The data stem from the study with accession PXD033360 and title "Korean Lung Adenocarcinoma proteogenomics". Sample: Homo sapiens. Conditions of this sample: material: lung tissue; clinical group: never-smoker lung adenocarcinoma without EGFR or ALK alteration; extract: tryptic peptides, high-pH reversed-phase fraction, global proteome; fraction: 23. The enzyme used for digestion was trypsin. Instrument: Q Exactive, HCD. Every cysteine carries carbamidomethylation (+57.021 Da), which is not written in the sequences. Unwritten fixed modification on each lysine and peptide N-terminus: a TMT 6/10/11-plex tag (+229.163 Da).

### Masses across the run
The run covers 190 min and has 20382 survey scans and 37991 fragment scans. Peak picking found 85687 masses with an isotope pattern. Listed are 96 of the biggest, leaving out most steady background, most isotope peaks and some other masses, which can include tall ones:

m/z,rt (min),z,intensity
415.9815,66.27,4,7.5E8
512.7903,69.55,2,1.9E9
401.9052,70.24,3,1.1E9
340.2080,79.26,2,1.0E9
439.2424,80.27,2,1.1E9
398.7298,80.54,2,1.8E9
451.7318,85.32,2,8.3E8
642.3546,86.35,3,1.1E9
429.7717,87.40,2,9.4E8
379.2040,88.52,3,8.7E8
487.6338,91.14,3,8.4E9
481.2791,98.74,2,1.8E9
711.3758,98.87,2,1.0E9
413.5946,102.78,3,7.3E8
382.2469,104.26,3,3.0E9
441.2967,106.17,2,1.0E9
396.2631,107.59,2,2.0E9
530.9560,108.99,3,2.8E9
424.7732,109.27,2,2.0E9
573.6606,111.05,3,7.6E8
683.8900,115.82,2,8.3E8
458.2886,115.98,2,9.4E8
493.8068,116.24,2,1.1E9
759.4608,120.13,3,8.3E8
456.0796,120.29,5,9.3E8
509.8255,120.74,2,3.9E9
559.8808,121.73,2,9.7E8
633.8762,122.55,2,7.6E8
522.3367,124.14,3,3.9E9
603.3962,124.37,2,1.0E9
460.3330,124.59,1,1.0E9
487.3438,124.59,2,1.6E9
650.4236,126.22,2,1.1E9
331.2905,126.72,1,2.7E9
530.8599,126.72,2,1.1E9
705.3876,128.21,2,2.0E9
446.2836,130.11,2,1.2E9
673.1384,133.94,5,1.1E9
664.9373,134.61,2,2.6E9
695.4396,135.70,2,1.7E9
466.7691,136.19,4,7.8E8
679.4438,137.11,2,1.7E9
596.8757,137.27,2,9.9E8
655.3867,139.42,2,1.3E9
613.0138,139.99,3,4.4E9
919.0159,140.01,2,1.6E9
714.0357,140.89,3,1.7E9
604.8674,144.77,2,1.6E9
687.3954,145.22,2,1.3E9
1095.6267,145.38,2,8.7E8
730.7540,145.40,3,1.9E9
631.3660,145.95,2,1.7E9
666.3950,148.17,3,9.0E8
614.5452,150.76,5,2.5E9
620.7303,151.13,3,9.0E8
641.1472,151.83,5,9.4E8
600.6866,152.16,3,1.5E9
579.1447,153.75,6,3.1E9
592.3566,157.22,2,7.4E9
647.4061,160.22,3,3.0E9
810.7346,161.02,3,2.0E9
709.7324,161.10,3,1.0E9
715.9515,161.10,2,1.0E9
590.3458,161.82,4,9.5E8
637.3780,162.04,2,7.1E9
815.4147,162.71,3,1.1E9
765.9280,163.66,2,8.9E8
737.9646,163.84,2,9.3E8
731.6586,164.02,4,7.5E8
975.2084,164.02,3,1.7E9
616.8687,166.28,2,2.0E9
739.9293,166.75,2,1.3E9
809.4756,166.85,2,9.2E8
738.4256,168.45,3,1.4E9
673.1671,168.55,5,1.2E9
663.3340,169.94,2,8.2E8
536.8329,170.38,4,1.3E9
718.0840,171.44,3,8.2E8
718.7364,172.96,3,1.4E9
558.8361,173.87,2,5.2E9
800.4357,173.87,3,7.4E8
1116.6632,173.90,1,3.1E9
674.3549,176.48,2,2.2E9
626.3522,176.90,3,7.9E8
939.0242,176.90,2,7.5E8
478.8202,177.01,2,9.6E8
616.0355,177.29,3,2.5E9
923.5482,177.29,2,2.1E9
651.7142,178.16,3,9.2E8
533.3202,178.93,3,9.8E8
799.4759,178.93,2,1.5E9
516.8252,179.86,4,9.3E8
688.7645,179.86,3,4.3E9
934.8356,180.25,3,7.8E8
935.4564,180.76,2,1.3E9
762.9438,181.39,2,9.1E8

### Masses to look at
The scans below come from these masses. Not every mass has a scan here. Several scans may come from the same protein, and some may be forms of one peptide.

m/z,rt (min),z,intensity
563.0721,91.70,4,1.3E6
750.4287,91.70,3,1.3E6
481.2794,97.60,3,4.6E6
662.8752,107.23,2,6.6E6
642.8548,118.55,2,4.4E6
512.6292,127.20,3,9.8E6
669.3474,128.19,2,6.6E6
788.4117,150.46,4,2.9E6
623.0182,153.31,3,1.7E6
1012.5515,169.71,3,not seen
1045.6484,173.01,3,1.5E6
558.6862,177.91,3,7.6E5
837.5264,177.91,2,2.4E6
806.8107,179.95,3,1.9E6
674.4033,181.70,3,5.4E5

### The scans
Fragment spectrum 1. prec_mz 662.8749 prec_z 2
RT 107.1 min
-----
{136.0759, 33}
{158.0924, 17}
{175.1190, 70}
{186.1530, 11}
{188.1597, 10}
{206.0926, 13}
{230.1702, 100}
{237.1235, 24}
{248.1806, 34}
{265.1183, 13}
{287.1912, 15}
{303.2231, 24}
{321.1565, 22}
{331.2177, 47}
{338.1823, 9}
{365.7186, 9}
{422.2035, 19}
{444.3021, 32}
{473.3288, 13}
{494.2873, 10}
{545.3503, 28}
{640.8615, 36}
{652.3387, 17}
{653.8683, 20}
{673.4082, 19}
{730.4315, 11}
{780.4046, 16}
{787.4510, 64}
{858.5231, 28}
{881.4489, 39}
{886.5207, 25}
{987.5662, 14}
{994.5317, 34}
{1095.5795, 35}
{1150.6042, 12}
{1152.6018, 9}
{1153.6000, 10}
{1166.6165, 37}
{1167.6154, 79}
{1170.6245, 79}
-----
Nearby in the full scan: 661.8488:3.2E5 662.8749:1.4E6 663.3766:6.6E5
Call: TLTQGGVTYR, probability 99%
Protein: Four and a half LIM domains protein 3 (FHL3, Q13643)
Peak identities:
  136.0759 immonium Y
  158.0924 y1-NH3
  175.1190 y1
  230.1702 tag ion
  237.1235 internal TY-CO
  265.1183 internal TY
  303.2231 a1
  321.1565 y2-NH3
  331.2177 b1
  338.1823 y2
  422.2035 y3-NH3
  444.3021 b2
  545.3503 b3
  652.3387 y6
  653.8683 precursor-H2O(2+)
  673.4082 b4
  730.4315 b5
  780.4046 y7
  787.4510 b6
  858.5231 a7
  881.4489 y8
  886.5207 b7
  987.5662 b8
  994.5317 y9

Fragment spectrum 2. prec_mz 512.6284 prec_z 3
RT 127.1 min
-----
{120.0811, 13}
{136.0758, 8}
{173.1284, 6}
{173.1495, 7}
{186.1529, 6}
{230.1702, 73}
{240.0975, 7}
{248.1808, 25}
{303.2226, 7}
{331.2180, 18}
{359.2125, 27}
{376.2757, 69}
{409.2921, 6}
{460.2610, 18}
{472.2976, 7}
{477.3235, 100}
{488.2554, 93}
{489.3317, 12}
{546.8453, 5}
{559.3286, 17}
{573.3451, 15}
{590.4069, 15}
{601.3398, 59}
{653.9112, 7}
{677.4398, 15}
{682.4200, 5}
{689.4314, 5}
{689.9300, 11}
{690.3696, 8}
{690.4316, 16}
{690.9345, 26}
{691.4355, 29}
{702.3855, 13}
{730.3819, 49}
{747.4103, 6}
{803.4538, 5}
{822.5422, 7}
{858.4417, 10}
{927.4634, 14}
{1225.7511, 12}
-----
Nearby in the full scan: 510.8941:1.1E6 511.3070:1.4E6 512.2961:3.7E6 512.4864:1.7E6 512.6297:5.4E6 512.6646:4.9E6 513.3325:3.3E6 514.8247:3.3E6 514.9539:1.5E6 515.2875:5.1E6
Call: EEIEQSLTK with an M+1 precursor, probability 99%
Protein: E3 ubiquitin/ISG15 ligase TRIM25 (TRIM25, Q14258)
Peak identities:
  230.1702 tag ion
  331.2180 a1
  359.2125 b1
  376.2757 y1
  460.2610 a2
  477.3235 y2
  488.2554 b2
  573.3451 a3
  590.4069 y3
  601.3398 b3
  677.4398 y4
  702.3855 a4
  730.3819 b4
  858.4417 b5
  927.4634 b6-H2O

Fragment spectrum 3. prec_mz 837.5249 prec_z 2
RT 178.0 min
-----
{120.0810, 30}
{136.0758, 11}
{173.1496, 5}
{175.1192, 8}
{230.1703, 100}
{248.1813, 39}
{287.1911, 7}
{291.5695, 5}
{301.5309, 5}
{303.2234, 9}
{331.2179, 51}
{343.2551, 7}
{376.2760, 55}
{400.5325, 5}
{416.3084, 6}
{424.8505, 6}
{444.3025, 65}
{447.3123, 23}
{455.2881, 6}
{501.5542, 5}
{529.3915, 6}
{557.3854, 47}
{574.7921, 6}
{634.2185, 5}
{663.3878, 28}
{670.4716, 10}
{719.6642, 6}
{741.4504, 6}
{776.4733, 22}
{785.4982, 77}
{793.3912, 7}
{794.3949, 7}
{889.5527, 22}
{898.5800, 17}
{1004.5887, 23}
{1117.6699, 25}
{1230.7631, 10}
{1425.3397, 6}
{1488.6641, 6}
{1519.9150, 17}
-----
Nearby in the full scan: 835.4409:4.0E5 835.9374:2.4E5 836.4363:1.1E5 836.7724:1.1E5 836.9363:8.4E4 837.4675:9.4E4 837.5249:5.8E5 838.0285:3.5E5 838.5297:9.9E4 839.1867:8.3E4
Call: TLIIDILSEAK, probability 99%
Protein: ARF GTPase-activating protein GIT1 (GIT1, Q9Y2X7)
Peak identities:
  230.1703 tag ion
  303.2234 a1
  331.2179 b1
  376.2760 y1
  416.3084 a2
  444.3025 b2
  447.3123 y2
  455.2881 internal LIID
  529.3915 a3
  557.3854 b3
  663.3878 y4
  670.4716 b4
  776.4733 y5
  785.4982 b5
  889.5527 y6
  898.5800 b6
  1004.5887 y7
  1117.6699 y8
  1230.7631 y9

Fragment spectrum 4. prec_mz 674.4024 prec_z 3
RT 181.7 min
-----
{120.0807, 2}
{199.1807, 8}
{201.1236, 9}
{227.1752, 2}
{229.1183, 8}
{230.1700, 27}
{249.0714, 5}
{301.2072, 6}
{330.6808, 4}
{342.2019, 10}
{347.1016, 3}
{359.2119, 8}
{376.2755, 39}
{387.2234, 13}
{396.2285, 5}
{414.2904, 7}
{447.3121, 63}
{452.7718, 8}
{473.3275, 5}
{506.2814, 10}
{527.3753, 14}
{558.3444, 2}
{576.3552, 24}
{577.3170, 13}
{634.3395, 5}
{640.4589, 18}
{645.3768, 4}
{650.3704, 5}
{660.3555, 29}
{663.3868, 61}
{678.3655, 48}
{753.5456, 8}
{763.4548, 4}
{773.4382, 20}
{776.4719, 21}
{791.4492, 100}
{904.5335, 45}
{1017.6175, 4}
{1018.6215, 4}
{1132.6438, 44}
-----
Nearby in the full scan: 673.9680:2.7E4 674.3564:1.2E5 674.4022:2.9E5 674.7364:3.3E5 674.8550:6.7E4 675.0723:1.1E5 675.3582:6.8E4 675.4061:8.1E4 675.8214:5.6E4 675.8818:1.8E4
Relative to scan 3, this peptide measures about 347.15 Da heavier. Recurring here: that scan's y1, y2, y4 and y5. Moved by the same mass: that scan's b1 to 678.3655 (b4 here), b2 to 791.4492 (b5 here), b3 to 904.5335 (b6 here), b4 to 1017.6175 (b7 here), b5 to 1132.6438 (b8 here).
Call: EFATLIIDILSEAK, probability 99%
Protein: ARF GTPase-activating protein GIT1 (GIT1, Q9Y2X7)
Peak identities:
  120.0807 immonium F
  199.1807 internal LI-CO
  201.1236 internal LS
  227.1752 internal LI
  229.1183 internal ID
  230.1700 tag ion
  342.2019 internal IID
  359.2119 b1
  376.2755 y1
  447.3121 y2
  506.2814 b2
  558.3444 y3-H2O
  576.3552 y3
  577.3170 b3
  645.3768 y4-H2O
  650.3704 a4
  660.3555 b4-H2O
  663.3868 y4
  678.3655 b4
  763.4548 a5
  773.4382 b5-H2O
  776.4719 y5
  791.4492 b5
  904.5335 b6
  1017.6175 b7
  1018.6215 b7 13C
  1132.6438 b8

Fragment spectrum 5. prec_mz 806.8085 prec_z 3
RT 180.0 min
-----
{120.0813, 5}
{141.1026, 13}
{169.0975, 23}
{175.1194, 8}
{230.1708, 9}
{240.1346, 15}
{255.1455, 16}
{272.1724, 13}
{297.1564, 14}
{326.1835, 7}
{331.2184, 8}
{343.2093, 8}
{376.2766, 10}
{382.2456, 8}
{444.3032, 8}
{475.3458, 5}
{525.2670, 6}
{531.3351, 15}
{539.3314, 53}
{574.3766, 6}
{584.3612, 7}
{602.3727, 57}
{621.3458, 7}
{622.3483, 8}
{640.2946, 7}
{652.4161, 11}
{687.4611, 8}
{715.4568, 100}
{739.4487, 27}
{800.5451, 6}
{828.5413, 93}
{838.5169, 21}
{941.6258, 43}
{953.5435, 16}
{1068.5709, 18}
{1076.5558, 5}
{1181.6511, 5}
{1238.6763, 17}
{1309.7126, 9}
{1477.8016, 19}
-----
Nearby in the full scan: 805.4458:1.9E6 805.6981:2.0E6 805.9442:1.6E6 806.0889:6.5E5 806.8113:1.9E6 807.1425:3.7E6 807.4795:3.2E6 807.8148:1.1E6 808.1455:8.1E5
Call: TLSALLLPAAGLDDVSLPVAPR, probability 99%
Protein: Ras GTPase-activating-like protein IQGAP3 (IQGAP3, Q86VI3)
Peak identities:
  141.1026 internal PA-CO
  169.0975 internal PA
  175.1194 y1
  230.1708 tag ion
  240.1346 internal PAA
  255.1455 y2-NH3
  272.1724 y2
  297.1564 internal PAAG
  326.1835 y3-NH3
  331.2184 b1
  343.2093 y3
  444.3032 b2
  525.2670 internal PAAGLD
  531.3351 b3
  539.3314 y5
  574.3766 a4
  584.3612 b4-H2O
  602.3727 b4
  652.4161 y6
  687.4611 a5
  715.4568 b5
  739.4487 y7
  800.5451 a6
  828.5413 b6
  838.5169 y8
  941.6258 b7
  953.5435 y9
  1068.5709 y10
  1181.6511 y11
  1238.6763 y12
  1309.7126 y13
  1477.8016 y15

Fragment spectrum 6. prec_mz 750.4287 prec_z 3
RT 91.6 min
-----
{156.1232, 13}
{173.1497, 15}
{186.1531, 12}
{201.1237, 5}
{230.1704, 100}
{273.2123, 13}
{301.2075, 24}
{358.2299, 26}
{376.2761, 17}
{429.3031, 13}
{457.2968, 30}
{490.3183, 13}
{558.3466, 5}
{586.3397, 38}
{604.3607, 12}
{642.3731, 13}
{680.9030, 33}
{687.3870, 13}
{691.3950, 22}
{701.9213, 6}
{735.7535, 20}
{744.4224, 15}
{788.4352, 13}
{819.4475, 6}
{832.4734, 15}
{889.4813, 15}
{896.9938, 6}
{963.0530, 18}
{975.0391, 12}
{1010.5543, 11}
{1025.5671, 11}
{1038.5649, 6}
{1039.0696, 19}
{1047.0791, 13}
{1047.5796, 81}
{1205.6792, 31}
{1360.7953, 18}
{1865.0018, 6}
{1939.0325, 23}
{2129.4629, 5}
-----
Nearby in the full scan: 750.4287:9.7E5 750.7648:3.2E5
Call: AGVETTTPSKQSNNK, probability 99%
Protein: Immunoglobulin lambda constant 2 (IGLC2, P0DOY2) (or a close relative)
Peak identities:
  230.1704 tag ion
  273.2123 a1
  301.2075 b1
  358.2299 b2
  376.2761 y1
  429.3031 a3
  457.2968 b3
  490.3183 y2
  558.3466 a4
  586.3397 b4
  604.3607 y3
  680.9030 y8(2+)
  687.3870 b5
  691.3950 y4
  744.4224 precursor-H2O(3+)
  788.4352 b6
  819.4475 y5
  832.4734 y11(2+)
  889.4813 b7
  896.9938 y12(2+)
  975.0391 y14(2+)
  1360.7953 y8

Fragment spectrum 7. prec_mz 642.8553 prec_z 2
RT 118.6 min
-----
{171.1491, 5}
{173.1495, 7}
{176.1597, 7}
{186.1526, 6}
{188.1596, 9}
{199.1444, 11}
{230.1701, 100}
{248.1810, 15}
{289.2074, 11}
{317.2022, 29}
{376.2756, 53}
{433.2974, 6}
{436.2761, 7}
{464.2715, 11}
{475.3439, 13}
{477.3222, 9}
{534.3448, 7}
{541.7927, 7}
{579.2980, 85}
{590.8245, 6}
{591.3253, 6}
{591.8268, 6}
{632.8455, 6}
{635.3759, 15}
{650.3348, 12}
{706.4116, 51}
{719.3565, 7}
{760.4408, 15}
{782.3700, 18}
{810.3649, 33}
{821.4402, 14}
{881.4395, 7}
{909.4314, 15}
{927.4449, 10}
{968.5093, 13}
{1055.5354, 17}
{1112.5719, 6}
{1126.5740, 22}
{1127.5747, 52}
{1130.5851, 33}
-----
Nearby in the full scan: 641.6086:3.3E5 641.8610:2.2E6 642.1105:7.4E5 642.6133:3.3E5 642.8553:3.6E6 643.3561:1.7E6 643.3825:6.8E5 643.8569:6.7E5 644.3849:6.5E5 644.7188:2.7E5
Call: SFDACVK, probability 99%
Protein: Solute carrier family 12 member 7 (SLC12A7, Q9Y666)
Peak identities:
  230.1701 tag ion
  289.2074 a1
  317.2022 b1
  376.2756 y1
  436.2761 a2
  464.2715 b2
  475.3439 y2
  579.2980 b3
  635.3759 y3
  650.3348 b4
  706.4116 y4
  782.3700 a5
  810.3649 b5
  821.4402 y5
  881.4395 a6
  909.4314 b6
  968.5093 y6

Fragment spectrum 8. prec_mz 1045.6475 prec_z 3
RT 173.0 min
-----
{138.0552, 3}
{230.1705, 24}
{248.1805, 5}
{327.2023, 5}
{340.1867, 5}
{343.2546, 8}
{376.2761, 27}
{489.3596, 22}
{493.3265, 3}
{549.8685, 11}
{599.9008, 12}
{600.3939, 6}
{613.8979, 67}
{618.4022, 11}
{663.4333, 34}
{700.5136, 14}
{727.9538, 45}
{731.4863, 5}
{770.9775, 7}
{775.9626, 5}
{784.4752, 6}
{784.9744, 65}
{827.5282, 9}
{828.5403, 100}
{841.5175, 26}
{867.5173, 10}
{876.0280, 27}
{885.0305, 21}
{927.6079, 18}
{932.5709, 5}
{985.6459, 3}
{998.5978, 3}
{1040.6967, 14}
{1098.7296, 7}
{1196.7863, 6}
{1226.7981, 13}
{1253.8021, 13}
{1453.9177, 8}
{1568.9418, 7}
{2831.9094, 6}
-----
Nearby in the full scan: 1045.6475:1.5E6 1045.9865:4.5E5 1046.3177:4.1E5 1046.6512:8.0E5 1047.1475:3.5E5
Call: IKPSTLQVENISIGGVLVPLELK, probability 99%
Protein: CB1 cannabinoid receptor-interacting protein 1 (CNRIP1, Q96F85)
Peak identities:
  230.1705 tag ion
  327.2023 internal IGGV
  340.1867 internal PLE
  343.2546 b1
  376.2761 y1
  489.3596 y2
  493.3265 b5(2+)
  549.8685 b6(2+)
  600.3939 y3-H2O
  613.8979 b7(2+)
  618.4022 y3
  663.4333 b8(2+)
  700.5136 b2
  727.9538 b9(2+)
  731.4863 y4
  775.9626 b10-H2O(2+)
  784.9744 b10(2+)
  828.5403 y5
  841.5175 b11(2+)
  876.0280 b12-H2O(2+)
  885.0305 b12(2+)
  927.6079 y6
  932.5709 b13-H2O(2+)
  985.6459 b5
  998.5978 b15(2+)
  1040.6967 y7
  1098.7296 b6
  1196.7863 y9
  1226.7981 b7
  1253.8021 y10
  1453.9177 y12
  1568.9418 b10

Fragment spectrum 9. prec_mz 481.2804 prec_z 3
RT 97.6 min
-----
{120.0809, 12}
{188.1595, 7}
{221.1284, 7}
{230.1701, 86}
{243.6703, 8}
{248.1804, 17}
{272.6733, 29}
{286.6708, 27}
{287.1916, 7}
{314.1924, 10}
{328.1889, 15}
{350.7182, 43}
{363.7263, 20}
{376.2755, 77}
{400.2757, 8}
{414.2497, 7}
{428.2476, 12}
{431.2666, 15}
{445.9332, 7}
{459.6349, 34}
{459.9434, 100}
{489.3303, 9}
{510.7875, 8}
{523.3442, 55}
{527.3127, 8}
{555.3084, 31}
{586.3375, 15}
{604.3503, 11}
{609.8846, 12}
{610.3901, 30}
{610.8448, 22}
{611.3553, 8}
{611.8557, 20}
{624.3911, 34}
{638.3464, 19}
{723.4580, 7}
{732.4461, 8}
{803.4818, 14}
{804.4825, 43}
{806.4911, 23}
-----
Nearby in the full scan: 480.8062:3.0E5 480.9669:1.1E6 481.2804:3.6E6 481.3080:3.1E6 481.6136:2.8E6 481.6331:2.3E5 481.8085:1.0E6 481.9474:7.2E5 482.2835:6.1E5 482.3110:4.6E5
Call: RGEM(+15.99)VTFK, probability 99%
Protein: Integrin alpha-1 (ITGA1, P56199)
Peak identities:
  120.0809 immonium F
  230.1701 tag ion
  286.6708 b3(2+)
  376.2755 y1
  459.9434 precursor-CH4SO(3+)
  523.3442 y2
  555.3084 b3-NH3
  624.3911 y3
  723.4580 y4
  806.4911 y5-CH4SO

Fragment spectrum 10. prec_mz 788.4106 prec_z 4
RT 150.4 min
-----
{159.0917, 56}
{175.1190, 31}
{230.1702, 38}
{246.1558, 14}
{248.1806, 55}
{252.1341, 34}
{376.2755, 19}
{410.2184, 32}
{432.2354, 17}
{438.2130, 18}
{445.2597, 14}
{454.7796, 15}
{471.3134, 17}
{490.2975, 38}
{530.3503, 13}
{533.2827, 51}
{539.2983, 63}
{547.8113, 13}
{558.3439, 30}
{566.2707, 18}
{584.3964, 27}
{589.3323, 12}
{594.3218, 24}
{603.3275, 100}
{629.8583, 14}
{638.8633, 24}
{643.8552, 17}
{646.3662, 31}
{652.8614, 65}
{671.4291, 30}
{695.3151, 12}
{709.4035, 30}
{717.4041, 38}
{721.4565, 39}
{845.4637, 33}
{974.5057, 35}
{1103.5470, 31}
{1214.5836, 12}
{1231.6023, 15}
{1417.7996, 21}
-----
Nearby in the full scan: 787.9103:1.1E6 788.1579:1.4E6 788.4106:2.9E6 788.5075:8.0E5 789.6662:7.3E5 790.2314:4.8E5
Call: LQIHSMADQVLPP(+15.99)GWQEEQAITWAR with an M+1 precursor, probability 65%; or LQIHSM(+15.99)ADQVLPPGWQEEQAITWAR with an M+1 precursor, probability 25%
Protein: Diamine oxidase [copper-containing] (AOC1, P19801)
Peak identities, taking the likeliest candidate:
  159.0917 immonium W
  175.1190 y1
  230.1702 tag ion
  246.1558 y2
  432.2354 y3
  471.3134 b2
  533.2827 y4
  584.3964 b3
  646.3662 y5
  717.4041 y6
  721.4565 b4
  845.4637 y7
  974.5057 y8
  1103.5470 y9
  1214.5836 y10-NH3
  1231.6023 y10

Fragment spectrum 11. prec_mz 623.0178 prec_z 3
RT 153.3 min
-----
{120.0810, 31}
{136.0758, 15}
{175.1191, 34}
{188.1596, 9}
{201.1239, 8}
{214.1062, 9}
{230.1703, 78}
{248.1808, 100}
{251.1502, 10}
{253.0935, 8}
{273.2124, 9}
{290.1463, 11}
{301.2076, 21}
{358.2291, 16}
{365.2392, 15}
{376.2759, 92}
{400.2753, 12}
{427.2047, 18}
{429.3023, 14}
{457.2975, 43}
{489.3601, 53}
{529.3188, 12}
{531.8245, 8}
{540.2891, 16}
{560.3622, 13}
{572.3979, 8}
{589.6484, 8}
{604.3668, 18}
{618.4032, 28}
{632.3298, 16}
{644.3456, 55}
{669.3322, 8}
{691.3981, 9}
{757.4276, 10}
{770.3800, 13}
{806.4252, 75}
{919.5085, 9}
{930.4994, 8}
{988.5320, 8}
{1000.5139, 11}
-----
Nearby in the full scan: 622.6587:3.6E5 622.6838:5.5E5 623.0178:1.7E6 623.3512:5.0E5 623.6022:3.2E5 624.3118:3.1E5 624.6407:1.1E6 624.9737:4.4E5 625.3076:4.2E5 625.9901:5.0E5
Call: AGVFSDLSNQELK with an M+1 precursor, probability 99%
Protein: Diamine oxidase [copper-containing] (AOC1, P19801)
Peak identities:
  120.0810 immonium F
  201.1239 internal LS
  230.1703 tag ion
  273.2124 a1
  301.2076 b1
  358.2291 b2
  376.2759 y1
  429.3023 a3
  457.2975 b3
  489.3601 y2
  604.3668 b4
  618.4032 y3
  691.3981 b5
  806.4252 b6
  919.5085 b7
  988.5320 b8-H2O

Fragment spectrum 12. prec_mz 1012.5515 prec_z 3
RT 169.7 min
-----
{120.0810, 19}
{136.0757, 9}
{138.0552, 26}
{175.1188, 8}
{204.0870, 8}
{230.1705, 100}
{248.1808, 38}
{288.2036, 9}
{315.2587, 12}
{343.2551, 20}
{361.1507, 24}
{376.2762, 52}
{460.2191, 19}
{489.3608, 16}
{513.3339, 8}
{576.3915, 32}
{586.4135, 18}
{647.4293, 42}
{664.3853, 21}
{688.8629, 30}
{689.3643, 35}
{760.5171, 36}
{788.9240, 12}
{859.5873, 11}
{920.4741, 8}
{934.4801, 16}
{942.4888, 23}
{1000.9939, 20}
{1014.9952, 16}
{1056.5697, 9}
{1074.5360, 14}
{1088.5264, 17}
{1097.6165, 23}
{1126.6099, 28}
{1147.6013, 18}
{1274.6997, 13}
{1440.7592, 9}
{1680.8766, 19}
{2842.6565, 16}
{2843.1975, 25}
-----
Call: GFYNRPLSPDLSYQCFVLASLK with an M+2 precursor, probability 90%
Protein: Receptor-type tyrosine-protein phosphatase F (PTPRF, P10586)
Peak identities:
  120.0810 immonium F
  136.0757 immonium Y
  230.1705 tag ion
  376.2762 y1
  489.3608 y2
  576.3915 y3
  647.4293 y4
  688.8629 b10(2+)
  689.3643 b10(2+) 13C
  760.5171 y5
  788.9240 b12(2+)
  859.5873 y6
  934.4801 b14(2+)
  1147.6013 b8-NH3
  1440.7592 y10-NH3

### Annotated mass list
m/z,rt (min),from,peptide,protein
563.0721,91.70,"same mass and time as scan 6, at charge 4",AGVETTTPSKQSNNK,IGLC2 (or a close relative)
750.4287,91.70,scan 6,AGVETTTPSKQSNNK,IGLC2 (or a close relative)
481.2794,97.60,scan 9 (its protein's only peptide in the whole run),RGEM(+15.99)VTFK,ITGA1 (rests on one peptide)
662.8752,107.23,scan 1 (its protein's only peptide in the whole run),TLTQGGVTYR,FHL3 (rests on one peptide)
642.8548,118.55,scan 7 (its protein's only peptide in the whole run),SFDACVK,SLC12A7 (rests on one peptide)
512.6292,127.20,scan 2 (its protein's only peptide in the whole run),EEIEQSLTK with an M+1 precursor,TRIM25 (rests on one peptide)
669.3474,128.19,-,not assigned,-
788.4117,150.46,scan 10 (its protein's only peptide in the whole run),LQIHSMADQVLPP(+15.99)GWQEEQAITWAR with an M+1 precursor (site uncertain),AOC1 (rests on one peptide)
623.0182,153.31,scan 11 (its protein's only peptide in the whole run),AGVFSDLSNQELK with an M+1 precursor,AOC1 (rests on one peptide)
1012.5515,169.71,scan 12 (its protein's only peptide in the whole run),GFYNRPLSPDLSYQCFVLASLK with an M+2 precursor,PTPRF (rests on one peptide)
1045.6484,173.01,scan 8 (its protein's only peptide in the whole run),IKPSTLQVENISIGGVLVPLELK,CNRIP1 (rests on one peptide)
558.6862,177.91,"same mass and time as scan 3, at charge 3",TLIIDILSEAK,GIT1
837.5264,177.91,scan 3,TLIIDILSEAK,GIT1
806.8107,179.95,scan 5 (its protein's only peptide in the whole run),TLSALLLPAAGLDDVSLPVAPR,IQGAP3 (rests on one peptide)
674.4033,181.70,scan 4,EFATLIIDILSEAK,GIT1

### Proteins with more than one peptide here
- Scans 3 and 4: 2 peptides of ARF GTPase-activating protein GIT1 (GIT1, Q9Y2X7). These scans cover residues 339-352 of its 761 residues.
- Scans 10 and 11: 2 peptides of Diamine oxidase [copper-containing] (AOC1, P19801). These scans cover residues 30-42 and 595-619 of its 751 residues.